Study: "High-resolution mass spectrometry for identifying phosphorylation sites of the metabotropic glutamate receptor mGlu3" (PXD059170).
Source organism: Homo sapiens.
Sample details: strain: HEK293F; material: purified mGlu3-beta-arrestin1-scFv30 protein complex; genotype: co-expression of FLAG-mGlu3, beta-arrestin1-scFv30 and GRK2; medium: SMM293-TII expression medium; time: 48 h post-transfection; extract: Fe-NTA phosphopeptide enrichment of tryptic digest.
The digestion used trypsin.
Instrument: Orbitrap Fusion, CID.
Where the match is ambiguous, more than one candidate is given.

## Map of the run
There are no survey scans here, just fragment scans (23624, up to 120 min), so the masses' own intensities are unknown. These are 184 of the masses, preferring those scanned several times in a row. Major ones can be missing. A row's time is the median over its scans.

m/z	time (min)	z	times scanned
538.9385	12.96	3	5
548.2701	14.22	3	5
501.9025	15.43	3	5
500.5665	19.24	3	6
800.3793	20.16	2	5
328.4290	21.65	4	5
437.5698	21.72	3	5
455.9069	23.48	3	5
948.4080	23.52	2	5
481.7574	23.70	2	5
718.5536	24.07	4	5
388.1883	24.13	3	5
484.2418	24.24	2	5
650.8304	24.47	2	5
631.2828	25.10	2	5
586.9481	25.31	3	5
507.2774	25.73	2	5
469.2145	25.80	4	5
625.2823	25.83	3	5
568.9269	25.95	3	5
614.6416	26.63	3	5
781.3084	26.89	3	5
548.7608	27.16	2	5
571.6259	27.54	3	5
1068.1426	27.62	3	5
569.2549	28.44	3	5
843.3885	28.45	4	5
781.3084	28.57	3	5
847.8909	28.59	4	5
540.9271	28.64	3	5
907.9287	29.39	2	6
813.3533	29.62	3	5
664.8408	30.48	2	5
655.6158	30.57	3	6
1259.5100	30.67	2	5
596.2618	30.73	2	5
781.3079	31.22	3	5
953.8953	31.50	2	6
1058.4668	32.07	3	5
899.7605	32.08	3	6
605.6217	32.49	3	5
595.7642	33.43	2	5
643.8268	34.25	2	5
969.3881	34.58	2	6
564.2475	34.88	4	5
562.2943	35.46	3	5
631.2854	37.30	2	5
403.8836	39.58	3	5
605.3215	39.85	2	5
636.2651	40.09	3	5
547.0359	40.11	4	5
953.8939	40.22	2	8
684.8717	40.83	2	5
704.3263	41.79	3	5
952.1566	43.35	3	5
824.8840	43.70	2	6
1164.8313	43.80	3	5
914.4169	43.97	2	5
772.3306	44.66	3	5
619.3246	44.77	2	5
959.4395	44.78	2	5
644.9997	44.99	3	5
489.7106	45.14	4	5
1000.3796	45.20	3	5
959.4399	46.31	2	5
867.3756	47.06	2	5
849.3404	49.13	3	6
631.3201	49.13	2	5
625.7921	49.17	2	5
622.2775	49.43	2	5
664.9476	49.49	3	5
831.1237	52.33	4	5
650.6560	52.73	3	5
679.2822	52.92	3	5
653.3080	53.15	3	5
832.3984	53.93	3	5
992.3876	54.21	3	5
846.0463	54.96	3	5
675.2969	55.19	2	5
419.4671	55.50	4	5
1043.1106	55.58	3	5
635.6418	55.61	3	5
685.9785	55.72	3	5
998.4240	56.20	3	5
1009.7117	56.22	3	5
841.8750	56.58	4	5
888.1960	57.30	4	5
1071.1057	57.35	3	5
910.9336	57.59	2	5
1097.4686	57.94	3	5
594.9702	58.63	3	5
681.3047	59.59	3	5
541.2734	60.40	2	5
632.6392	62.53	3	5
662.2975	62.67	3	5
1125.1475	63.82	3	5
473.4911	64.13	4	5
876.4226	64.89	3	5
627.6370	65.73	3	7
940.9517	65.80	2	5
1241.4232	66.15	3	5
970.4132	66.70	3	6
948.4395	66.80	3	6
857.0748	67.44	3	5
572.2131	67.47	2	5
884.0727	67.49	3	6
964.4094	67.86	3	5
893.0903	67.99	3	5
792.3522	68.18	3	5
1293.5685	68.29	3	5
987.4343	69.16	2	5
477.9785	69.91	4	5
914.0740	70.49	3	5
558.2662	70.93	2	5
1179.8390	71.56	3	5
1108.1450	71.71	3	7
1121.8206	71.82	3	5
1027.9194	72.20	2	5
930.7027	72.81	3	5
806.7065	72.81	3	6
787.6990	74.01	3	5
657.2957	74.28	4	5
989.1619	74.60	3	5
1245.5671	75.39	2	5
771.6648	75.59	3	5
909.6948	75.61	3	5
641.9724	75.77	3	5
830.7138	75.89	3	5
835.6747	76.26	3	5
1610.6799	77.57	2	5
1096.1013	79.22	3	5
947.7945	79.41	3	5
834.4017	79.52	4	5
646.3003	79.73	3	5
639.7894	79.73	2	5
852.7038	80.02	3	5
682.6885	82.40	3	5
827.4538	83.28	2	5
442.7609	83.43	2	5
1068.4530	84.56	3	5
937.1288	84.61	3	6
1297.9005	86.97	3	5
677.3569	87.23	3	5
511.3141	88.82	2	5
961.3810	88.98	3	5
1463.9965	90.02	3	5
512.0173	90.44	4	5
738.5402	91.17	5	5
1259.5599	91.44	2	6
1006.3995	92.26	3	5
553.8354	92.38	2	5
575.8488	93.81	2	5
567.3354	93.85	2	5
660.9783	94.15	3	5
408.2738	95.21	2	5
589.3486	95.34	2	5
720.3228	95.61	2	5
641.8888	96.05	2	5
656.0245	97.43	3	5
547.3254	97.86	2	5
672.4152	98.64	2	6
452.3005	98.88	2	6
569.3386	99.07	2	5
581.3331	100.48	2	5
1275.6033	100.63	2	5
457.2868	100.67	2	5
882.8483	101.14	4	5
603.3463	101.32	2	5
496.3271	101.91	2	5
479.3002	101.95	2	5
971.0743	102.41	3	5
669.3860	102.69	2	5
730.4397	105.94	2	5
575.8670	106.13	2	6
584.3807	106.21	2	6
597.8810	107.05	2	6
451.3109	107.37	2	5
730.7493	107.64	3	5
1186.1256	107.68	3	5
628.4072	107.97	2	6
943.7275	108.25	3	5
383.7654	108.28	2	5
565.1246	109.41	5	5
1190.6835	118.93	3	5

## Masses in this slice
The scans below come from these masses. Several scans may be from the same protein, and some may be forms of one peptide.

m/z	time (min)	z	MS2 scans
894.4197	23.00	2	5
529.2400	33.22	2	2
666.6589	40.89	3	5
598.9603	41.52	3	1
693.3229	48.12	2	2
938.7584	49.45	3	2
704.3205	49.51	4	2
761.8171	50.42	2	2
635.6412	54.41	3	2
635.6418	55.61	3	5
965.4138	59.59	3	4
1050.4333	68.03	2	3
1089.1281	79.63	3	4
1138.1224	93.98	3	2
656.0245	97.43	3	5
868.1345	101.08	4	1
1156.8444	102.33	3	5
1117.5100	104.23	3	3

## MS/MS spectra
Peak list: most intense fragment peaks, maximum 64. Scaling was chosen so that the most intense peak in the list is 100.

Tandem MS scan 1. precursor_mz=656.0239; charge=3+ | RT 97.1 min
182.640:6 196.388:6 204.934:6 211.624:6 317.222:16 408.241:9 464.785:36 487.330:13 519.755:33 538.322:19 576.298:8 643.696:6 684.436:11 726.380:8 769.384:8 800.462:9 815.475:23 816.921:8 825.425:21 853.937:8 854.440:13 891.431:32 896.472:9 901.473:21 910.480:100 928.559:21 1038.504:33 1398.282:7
Peaks accounted for: 317.22 [y3], 408.24 [b7^2+], 464.79 [b8^2+], 487.33 [y5], 519.76 [y9^2+], 538.32 [b9^2+], 576.30 [y10^2+], 684.44 [b6], 815.48 [b7], 825.43 [b14^2+], 853.94 [b15^2+], 854.44 [b15^2+ isotope], 891.43 [y8], 901.47 [b16-18^2+], 910.48 [b16^2+], 928.56 [b8], 1038.50 [y9]
Top candidate: KIETIVMIFDC(+57.02)EGLGLK
Estimated confidence: 99%

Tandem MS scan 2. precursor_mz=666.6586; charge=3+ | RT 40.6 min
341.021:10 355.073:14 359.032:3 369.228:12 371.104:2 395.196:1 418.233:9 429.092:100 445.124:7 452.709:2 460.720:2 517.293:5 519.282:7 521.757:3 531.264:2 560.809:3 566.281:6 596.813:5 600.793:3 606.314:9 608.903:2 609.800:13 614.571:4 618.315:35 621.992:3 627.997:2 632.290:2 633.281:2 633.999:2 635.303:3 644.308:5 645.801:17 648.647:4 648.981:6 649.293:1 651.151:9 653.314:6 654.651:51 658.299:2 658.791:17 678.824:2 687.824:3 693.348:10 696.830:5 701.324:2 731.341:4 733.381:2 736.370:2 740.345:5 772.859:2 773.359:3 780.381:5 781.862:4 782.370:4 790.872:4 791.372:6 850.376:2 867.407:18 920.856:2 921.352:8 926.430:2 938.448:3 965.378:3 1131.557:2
Peaks accounted for: 395.20 [b4-17], 418.23 [y4], 460.72 [y10-18^2+], 517.29 [b11-98^2+], 519.28 [y5], 521.76 [b10-18^2+], 560.81 [b12-98^2+], 566.28 [b11^2+], 600.79 [b12-18^2+], 606.31 [y6], 609.80 [b12^2+], 634.00 [parent-98^3+], 644.31 [b13-18^2+], 653.31 [b13^2+], 687.82 [b14-18^2+], 693.35 [y7], 696.83 [b14^2+], 731.34 [b15-18^2+], 740.35 [b15^2+], 780.38 [y8], 781.86 [b16-18^2+], 782.37 [b16-18^2+ isotope], 790.87 [b16^2+], 791.37 [b16^2+ isotope], 867.41 [y9], 926.43 [b19^2+], 938.45 [y10], 1131.56 [b11]
Top candidate: KDAPIS(+79.97)PASIASSSSTPSSK
Estimated confidence: 50%
Also possible: KDAPISPAS(+79.97)IASSSSTPSSK (40%)

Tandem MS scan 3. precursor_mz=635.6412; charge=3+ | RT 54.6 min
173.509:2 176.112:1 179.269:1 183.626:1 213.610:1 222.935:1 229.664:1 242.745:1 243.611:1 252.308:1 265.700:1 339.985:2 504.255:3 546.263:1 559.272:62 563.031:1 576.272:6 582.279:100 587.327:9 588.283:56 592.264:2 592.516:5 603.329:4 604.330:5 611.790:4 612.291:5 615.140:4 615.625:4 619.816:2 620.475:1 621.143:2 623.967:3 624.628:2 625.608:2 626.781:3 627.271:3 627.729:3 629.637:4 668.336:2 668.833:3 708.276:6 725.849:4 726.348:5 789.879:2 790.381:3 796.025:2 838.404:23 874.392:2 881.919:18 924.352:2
Peaks accounted for: 559.27 [y16^3+], 576.27 [y11^2+], 582.28 [y5-17], 588.28 [y17^3+], 611.79 [y12^2+], 612.29 [y12^2+ isotope], 629.64 [parent-18^3+], 668.34 [y13^2+], 668.83 [y13^2+ isotope], 725.85 [y14^2+], 726.35 [y14^2+ isotope], 789.88 [y15^2+], 790.38 [y15^2+ isotope], 838.40 [y16^2+], 881.92 [y17^2+]
Top candidate: AASPQDLAGGYTSSLACHR
Estimated confidence: 90%

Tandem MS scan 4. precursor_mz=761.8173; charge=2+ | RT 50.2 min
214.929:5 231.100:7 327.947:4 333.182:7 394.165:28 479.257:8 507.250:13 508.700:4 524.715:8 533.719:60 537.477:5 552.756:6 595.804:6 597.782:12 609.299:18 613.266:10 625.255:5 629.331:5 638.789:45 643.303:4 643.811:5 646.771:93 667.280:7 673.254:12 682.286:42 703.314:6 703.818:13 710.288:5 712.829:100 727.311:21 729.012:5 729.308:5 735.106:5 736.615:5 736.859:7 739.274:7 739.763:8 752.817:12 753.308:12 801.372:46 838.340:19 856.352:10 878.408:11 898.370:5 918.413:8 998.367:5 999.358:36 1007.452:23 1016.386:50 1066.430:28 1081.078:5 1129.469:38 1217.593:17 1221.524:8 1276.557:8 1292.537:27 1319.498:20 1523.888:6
Peaks accounted for: 231.10 [b2], 333.18 [y3], 394.17 [b3], 479.26 [a4], 507.25 [b4], 508.70 [y8^2+], 597.78 [y10-98^2+], 613.27 [y5], 629.33 [y6-98], 646.77 [y10^2+], 667.28 [b5], 710.29 [y6-17], 712.83 [parent-98^2+], 727.31 [y6], 752.82 [parent-18^2+], 753.31 [parent-17^2+], 838.34 [y7-18], 856.35 [y7], 918.41 [y8-98], 998.37 [y8-18], 999.36 [y8-17], 1016.39 [y8], 1129.47 [y9], 1221.52 [b10-98], 1292.54 [y10], 1319.50 [b10]
Top candidate: TEYLC(+57.02)ENS(+79.97)LEGK
Estimated confidence: 99%

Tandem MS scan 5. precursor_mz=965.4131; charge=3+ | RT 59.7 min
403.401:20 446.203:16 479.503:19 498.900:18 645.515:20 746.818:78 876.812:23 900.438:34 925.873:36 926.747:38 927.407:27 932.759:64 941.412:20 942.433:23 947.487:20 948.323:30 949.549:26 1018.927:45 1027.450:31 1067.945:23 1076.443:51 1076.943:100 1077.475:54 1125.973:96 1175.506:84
Peaks accounted for: 746.82 [y13^2+], 925.87 [y16^2+], 932.76 [parent-98^3+], 1018.93 [y18^2+], 1076.44 [y19^2+], 1076.94 [y19^2+ isotope], 1125.97 [y20^2+], 1175.51 [y21^2+]
Top candidate: SDDNLVVDVSNEDPSS(+79.97)PRGSPAHS(+79.97)PR
Estimated confidence: 20%
Also possible: SDDNLVVDVSNEDPSSPRGS(+79.97)PAHS(+79.97)PR (20%); SDDNLVVDVSNEDPSS(+79.97)PRGS(+79.97)PAHSPR (10%); SDDNLVVDVSNEDPS(+79.97)SPRGSPAHS(+79.97)PR (5%)

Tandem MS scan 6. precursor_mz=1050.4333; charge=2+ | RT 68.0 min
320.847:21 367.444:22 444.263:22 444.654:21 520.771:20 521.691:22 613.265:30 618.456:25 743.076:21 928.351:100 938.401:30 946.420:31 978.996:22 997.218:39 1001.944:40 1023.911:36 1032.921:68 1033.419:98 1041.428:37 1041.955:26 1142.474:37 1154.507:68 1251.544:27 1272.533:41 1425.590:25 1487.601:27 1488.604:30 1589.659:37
Peaks accounted for: 613.27 [b7], 928.35 [y7], 1041.43 [y8], 1142.47 [y9], 1154.51 [b12-18], 1487.60 [y12], 1488.60 [y12 isotope]
Top candidate: (-17.03)-QNSGAATSEETLNDS(+79.97)LEDR
Estimated confidence: 60%

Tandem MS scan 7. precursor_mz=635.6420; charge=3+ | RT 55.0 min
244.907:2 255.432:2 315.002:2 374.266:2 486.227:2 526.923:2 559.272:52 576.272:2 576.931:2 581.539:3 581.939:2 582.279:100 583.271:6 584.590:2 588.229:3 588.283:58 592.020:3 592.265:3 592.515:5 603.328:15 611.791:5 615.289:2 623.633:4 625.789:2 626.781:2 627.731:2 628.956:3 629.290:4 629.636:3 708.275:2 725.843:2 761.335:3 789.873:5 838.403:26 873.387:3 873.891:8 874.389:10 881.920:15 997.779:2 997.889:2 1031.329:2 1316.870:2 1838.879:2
The same precursor as scan 3 and at about the same time. The peaks in common include scan 3's y11^2+, y12^2+, y14^2+, y15^2+, y16^2+, y16^3+, y17^2+ and y17^3+.
Peaks accounted for: 486.23 [y4], 559.27 [y16^3+], 576.27 [y11^2+], 582.28 [y5-17], 588.28 [y17^3+], 611.79 [y12^2+], 629.64 [parent-18^3+], 725.84 [y14^2+], 789.87 [y15^2+], 838.40 [y16^2+], 881.92 [y17^2+]
Top candidate: AASPQDLAGGYTSSLACHR
Estimated confidence: 90%

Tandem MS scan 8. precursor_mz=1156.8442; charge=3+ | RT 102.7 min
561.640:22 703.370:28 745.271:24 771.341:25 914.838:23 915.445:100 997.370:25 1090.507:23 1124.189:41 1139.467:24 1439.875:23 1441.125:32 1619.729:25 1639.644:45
Peaks accounted for: 703.37 [y7], 771.34 [b16-98^2+], 915.45 [y17^2+], 1124.19 [parent-98^3+], 1139.47 [b22-18^2+], 1619.73 [y15], 1639.64 [b16]
Top candidate: LDDAHS(+79.97)LGSGAGEGYEPISDDELDEILAGDAEK
Estimated confidence: 20%
Also possible: LDDAHSLGS(+79.97)GAGEGYEPISDDELDEILAGDAEK (20%); LDDAHSLGSGAGEGY(+79.97)EPISDDELDEILAGDAEK (15%)

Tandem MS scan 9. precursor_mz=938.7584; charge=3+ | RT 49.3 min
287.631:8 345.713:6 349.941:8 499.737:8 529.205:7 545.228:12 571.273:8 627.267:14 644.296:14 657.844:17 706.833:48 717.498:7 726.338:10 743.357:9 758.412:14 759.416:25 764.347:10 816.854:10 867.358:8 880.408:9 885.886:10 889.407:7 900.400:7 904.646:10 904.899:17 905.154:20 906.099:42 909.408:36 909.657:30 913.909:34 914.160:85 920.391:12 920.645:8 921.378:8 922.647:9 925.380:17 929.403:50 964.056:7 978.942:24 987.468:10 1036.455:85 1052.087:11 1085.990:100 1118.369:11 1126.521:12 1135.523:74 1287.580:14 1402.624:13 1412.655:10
Peaks accounted for: 545.23 [b5], 571.27 [y10^2+], 627.27 [b6-17], 644.30 [b6], 657.84 [y13-98^2+], 706.83 [y13^2+], 726.34 [b7-17], 743.36 [b7], 764.35 [y14^2+], 885.89 [y16^2+], 906.10 [parent-98^3+], 929.40 [y17^2+], 978.94 [y18^2+], 987.47 [y19-98^2+], 1036.46 [y19^2+], 1085.99 [y20^2+], 1126.52 [y21-18^2+], 1135.52 [y21^2+], 1287.58 [b12], 1412.66 [y13]
Top candidate: SDDNLVVDVSNEDPSSPRGSPAHS(+79.97)PR
Estimated confidence: 60%
Also possible: SDDNLVVDVSNEDPSSPRGS(+79.97)PAHSPR (20%)

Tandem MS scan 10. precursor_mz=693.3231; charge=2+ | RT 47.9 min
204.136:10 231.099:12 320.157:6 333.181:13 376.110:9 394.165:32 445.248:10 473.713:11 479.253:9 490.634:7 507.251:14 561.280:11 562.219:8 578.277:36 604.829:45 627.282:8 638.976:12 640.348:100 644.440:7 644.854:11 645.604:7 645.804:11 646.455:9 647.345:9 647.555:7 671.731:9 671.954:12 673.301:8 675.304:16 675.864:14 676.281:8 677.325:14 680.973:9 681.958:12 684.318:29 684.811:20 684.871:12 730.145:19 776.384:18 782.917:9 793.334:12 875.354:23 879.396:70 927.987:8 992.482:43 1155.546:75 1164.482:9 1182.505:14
Relative to scan 4, the neutral mass is about 136.99 Da lighter. Recurring here: scan 4's b2, b3, b4 and y3. Moved by the same mass, divided by the ion's charge: scan 4's b10 to 1182.51, y8 to 879.40, y9 to 992.48, y10 to 1155.55, y10^2+ to 578.28.
Peaks accounted for: 204.14 [y2], 231.10 [b2], 333.18 [y3], 394.17 [b3], 479.25 [a4], 507.25 [b4], 578.28 [y10^2+], 647.35 [y6], 684.32 [parent-18^2+], 684.81 [parent-17^2+], 776.38 [y7], 879.40 [y8], 992.48 [y9], 1155.55 [y10], 1182.51 [b10]
Top candidate: TEYLCENSLEGK
Estimated confidence: 99%

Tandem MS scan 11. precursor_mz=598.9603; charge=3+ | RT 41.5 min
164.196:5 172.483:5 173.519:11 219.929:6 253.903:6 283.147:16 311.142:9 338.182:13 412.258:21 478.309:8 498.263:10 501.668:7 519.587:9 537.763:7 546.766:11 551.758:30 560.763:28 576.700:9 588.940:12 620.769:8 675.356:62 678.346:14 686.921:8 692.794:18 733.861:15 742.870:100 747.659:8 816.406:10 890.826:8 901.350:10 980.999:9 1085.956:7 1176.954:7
Peaks accounted for: 283.15 [a2], 311.14 [b2], 338.18 [y6^2+], 551.76 [b9-18^2+], 560.76 [b9^2+], 675.36 [y6], 678.35 [y12^2+], 733.86 [y13-18^2+], 742.87 [y13^2+], 816.41 [y14^2+]
Top candidate: YFETQHQSVPQCLSK
Estimated confidence: 90%

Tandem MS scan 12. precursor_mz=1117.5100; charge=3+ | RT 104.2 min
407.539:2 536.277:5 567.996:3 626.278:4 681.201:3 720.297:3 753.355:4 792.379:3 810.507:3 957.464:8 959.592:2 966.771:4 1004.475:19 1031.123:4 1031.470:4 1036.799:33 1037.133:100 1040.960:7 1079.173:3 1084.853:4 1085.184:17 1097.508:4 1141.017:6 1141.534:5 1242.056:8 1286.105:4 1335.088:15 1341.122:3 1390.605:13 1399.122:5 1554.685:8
Peaks accounted for: 536.28 [b5-18], 626.28 [internal PDVQGE], 753.36 [y6], 957.46 [y16^2+], 1036.80 [y27^3+], 1037.13 [y27^3+ isotope], 1040.96 [y17^2+], 1084.85 [parent-98^3+], 1097.51 [y18^2+], 1141.02 [y19^2+], 1242.06 [b22^2+], 1286.11 [y23-98^2+], 1335.09 [y23^2+], 1390.61 [y24-17^2+], 1399.12 [y24^2+], 1554.69 [y27^2+]
Top candidate: ELPDVQGESDSIS(+79.97)PLLLHLEDDDFSENEK
Estimated confidence: 85%

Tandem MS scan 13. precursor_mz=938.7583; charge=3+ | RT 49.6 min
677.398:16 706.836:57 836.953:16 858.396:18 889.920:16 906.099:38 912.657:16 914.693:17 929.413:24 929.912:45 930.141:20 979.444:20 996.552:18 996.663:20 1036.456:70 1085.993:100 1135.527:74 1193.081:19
Peaks accounted for: 706.84 [y13^2+], 858.40 [b8], 906.10 [parent-98^3+], 929.41 [y17^2+], 929.91 [y17^2+ isotope], 1036.46 [y19^2+], 1085.99 [y20^2+], 1135.53 [y21^2+]
Top candidate: SDDNLVVDVSNEDPSSPRGSPAHS(+79.97)PR
Estimated confidence: 25%
Also possible: SDDNLVVDVSNEDPSS(+79.97)PRGSPAHSPR (15%); SDDNLVVDVSNEDPSSPRGS(+79.97)PAHSPR (15%)

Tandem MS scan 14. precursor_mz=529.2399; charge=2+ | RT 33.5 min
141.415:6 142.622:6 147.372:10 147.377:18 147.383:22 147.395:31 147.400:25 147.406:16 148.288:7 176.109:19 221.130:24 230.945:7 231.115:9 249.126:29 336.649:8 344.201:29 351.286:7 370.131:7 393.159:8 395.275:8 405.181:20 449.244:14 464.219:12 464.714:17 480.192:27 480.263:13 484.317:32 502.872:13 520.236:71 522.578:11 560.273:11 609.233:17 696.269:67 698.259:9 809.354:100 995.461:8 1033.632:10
Peaks accounted for: 221.13 [a2], 231.12 [b2-18], 249.13 [b2], 344.20 [b3-18], 393.16 [y3], 405.18 [y7^2+], 449.24 [b4], 480.19 [y4], 520.24 [parent-18^2+], 560.27 [b5-18], 609.23 [y5], 696.27 [y6], 809.35 [y7]
Top candidate: FTISESCDR
Estimated confidence: 99%

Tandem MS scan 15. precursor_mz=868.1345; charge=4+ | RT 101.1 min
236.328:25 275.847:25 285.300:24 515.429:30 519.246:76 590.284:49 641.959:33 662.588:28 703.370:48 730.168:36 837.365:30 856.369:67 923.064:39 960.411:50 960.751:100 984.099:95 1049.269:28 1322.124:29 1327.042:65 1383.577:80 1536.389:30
Peaks accounted for: 519.25 [y5], 590.28 [y6], 703.37 [y7], 1327.04 [b25^2+], 1383.58 [b26^2+]
Top candidate: LDDAHSLGSGAGEGY(+79.97)EPISDDELDEILAGDAEK selected as M+1
Estimated confidence: 35%
Also possible: LDDAHS(+79.97)LGSGAGEGYEPISDDELDEILAGDAEK selected as M+1 (10%); LDDAHSLGS(+79.97)GAGEGYEPISDDELDEILAGDAEK selected as M+1 (5%); LDDAHSLGSGAGEGYEPIS(+79.97)DDELDEILAGDAEK selected as M+1 (5%)

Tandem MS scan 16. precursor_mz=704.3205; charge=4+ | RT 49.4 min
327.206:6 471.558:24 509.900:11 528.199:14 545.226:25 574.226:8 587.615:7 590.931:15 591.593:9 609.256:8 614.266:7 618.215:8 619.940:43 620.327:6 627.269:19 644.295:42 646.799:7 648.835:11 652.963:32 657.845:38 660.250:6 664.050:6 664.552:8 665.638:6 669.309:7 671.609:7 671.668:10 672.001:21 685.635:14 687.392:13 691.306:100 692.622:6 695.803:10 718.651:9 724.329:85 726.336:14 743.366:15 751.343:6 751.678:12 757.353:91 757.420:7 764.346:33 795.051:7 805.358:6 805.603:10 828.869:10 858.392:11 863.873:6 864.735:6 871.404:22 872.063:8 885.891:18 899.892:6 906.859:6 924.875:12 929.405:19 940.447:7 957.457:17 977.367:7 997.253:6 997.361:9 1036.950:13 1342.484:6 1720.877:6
Peaks accounted for: 327.21 [internal NLV], 471.56 [y13^3+], 509.90 [y14^3+], 528.20 [b5-17], 545.23 [b5], 590.93 [y16^3+], 619.94 [y17^3+], 627.27 [b6-17], 644.30 [b6], 652.96 [y18^3+], 657.85 [y13-98^2+], 691.31 [y19^3+], 724.33 [y20^3+], 726.34 [b7-17], 743.37 [b7], 757.35 [y21^3+], 764.35 [y14^2+], 795.05 [y22^3+], 828.87 [y15^2+], 858.39 [b8], 871.40 [y24^3+], 885.89 [y16^2+], 929.41 [y17^2+], 957.46 [b9]
Top candidate: SDDNLVVDVSNEDPSSPRGSPAHS(+79.97)PR
Estimated confidence: 40%
Also possible: SDDNLVVDVSNEDPSSPRGS(+79.97)PAHSPR (20%); SDDNLVVDVSNEDPSS(+79.97)PRGSPAHSPR (20%); SDDNLVVDVSNEDPS(+79.97)SPRGSPAHSPR (10%)

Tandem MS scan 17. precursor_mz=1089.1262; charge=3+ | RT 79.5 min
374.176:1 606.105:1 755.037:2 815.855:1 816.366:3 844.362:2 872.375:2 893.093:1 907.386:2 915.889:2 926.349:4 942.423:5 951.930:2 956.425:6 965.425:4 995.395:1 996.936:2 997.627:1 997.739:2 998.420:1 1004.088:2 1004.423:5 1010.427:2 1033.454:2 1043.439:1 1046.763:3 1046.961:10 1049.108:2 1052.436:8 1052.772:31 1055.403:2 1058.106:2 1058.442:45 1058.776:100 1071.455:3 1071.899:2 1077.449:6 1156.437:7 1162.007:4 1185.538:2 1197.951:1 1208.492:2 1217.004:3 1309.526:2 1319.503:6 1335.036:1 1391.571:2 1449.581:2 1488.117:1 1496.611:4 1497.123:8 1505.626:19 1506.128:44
Peaks accounted for: none made
Top candidate: none found

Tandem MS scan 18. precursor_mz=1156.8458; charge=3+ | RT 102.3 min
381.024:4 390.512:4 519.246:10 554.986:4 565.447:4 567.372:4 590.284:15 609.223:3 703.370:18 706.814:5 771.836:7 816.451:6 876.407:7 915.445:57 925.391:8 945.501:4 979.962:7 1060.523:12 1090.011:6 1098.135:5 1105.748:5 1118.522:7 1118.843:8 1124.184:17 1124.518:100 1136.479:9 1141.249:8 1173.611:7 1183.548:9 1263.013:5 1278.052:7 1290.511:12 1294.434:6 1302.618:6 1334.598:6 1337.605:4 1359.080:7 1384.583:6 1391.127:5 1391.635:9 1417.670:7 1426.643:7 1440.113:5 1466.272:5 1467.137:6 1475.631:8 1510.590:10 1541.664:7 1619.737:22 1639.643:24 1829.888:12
Peaks accounted for: 519.25 [y5], 590.28 [y6], 703.37 [y7], 706.81 [b15-98^2+], 816.45 [y8], 876.41 [b18-98^2+], 915.45 [y17^2+], 925.39 [b18^2+], 945.50 [y9], 979.96 [y18^2+], 1060.52 [y10], 1090.01 [y20^2+], 1124.18 [parent-98^3+], 1173.61 [y11], 1278.05 [b25-98^2+], 1290.51 [b13], 1334.60 [b26-98^2+], 1359.08 [y26^2+], 1391.13 [b27-98^2+], 1391.64 [b27-98^2+ isotope], 1417.67 [y13], 1426.64 [b28-98^2+], 1440.11 [b27^2+], 1475.63 [b28^2+], 1510.59 [b15], 1541.66 [b16-98], 1619.74 [y15], 1639.64 [b16], 1829.89 [y17]
Top candidate: LDDAHSLGS(+79.97)GAGEGYEPISDDELDEILAGDAEK
Estimated confidence: 60%
Also possible: LDDAHS(+79.97)LGSGAGEGYEPISDDELDEILAGDAEK (30%)

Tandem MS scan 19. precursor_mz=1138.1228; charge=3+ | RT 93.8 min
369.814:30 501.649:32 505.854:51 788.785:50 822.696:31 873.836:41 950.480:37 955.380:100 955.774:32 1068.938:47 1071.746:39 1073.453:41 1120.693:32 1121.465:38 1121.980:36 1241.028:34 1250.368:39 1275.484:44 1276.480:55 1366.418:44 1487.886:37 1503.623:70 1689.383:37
Peaks accounted for: none made
Top candidate: unidentified

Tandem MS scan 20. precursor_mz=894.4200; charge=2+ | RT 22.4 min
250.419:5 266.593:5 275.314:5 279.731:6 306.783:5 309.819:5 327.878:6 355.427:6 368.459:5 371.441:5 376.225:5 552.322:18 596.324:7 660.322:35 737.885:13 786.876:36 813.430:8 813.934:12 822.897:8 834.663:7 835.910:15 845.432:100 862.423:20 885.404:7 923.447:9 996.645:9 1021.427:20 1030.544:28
Peaks accounted for: none made
Top candidate: no peptide assigned

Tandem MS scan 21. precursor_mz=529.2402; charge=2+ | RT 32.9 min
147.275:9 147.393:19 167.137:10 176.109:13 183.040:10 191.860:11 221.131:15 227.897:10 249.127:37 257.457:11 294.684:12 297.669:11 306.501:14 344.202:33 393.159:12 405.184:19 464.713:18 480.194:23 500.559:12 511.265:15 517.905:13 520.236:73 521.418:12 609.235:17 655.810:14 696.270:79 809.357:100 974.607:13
The same precursor as scan 14. The peaks in common include scan 14's b2, y3, y4, y5, y6, y7 and y7^2+.
Peaks accounted for: 221.13 [a2], 249.13 [b2], 344.20 [b3-18], 393.16 [y3], 405.18 [y7^2+], 480.19 [y4], 520.24 [parent-18^2+], 609.24 [y5], 696.27 [y6], 809.36 [y7]
Top candidate: FTISESCDR
Estimated confidence: 99%

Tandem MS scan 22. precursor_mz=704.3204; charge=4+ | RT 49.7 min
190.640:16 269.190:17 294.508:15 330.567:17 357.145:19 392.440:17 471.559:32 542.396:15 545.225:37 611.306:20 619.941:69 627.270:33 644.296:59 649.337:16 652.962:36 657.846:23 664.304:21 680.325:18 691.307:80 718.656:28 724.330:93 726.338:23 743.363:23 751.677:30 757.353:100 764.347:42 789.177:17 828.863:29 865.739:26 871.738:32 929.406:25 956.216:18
Peaks accounted for: 471.56 [y13^3+], 545.23 [b5], 619.94 [y17^3+], 627.27 [b6-17], 644.30 [b6], 652.96 [y18^3+], 657.85 [y13-98^2+], 691.31 [y19^3+], 724.33 [y20^3+], 726.34 [b7-17], 743.36 [b7], 757.35 [y21^3+], 764.35 [y14^2+], 828.86 [y15^2+], 929.41 [y17^2+]
Top candidate: SDDNLVVDVSNEDPSSPRGS(+79.97)PAHSPR
Estimated confidence: 25%
Also possible: SDDNLVVDVSNEDPSS(+79.97)PRGSPAHSPR (25%); SDDNLVVDVSNEDPSSPRGSPAHS(+79.97)PR (20%); SDDNLVVDVSNEDPS(+79.97)SPRGSPAHSPR (15%)

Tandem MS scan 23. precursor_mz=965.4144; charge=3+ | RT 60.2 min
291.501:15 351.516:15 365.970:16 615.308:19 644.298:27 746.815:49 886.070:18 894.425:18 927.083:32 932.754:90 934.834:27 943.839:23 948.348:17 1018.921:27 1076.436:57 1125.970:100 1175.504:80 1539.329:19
Peaks accounted for: 644.30 [b6], 746.82 [y13^2+], 932.75 [parent-98^3+], 1018.92 [y18^2+], 1076.44 [y19^2+], 1125.97 [y20^2+], 1175.50 [y21^2+]
Top candidate: SDDNLVVDVSNEDPSS(+79.97)PRGSPAHS(+79.97)PR
Estimated confidence: 20%
Also possible: SDDNLVVDVSNEDPSSPRGS(+79.97)PAHS(+79.97)PR (20%); SDDNLVVDVSNEDPSS(+79.97)PRGS(+79.97)PAHSPR (10%); SDDNLVVDVSNEDPS(+79.97)SPRGSPAHS(+79.97)PR (5%)

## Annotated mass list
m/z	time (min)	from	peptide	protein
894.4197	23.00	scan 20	not assigned	-
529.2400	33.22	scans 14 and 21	FTISESCDR	TLE4
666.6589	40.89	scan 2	KDAPIS(+79.97)PASIASSSSTPSSK (site uncertain)	TLE4
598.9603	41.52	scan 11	YFETQHQSVPQCLSK	VEZT
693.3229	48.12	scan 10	TEYLCENSLEGK	VEZT
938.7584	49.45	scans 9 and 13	SDDNLVVDVSNEDPSSPRGSPAHS(+79.97)PR (site uncertain)	TLE4
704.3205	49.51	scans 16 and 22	SDDNLVVDVSNEDPSSPRGSPAHS(+79.97)PR (site uncertain)	TLE4
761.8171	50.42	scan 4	TEYLC(+57.02)ENS(+79.97)LEGK	VEZT
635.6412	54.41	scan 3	AASPQDLAGGYTSSLACHR	MNAT1
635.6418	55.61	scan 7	AASPQDLAGGYTSSLACHR	MNAT1
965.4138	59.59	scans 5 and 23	SDDNLVVDVSNEDPSS(+79.97)PRGSPAHS(+79.97)PR (only a guess)	TLE4, if the peptide is right
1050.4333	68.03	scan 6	(-17.03)-QNSGAATSEETLNDS(+79.97)LEDR (uncertain)	MGA, if the peptide is right
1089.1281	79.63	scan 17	not assigned	-
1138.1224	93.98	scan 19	not assigned	-
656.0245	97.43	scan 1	KIETIVMIFDC(+57.02)EGLGLK	SEC14L3
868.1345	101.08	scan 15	LDDAHSLGSGAGEGY(+79.97)EPISDDELDEILAGDAEK selected as M+1 (only a guess)	ZC3H13, if the peptide is right
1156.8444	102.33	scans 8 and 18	LDDAHSLGS(+79.97)GAGEGYEPISDDELDEILAGDAEK (site uncertain)	ZC3H13
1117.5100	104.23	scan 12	ELPDVQGESDSIS(+79.97)PLLLHLEDDDFSENEK	MGA

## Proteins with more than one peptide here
- Scans 2, 9, 14, 16, 21 and 22: 3 peptides of Transducin-like enhancer protein 4 (TLE4, Q04727). These scans cover residues 26-34, 250-275 and 287-306 of its 773 residues. Scans 5, 13 and 23 may belong here too.
- Scans 4, 10 and 11: 2 peptides of Vezatin (VEZT, Q9HBM0). These scans cover residues 401-415 and 661-672 of its 779 residues.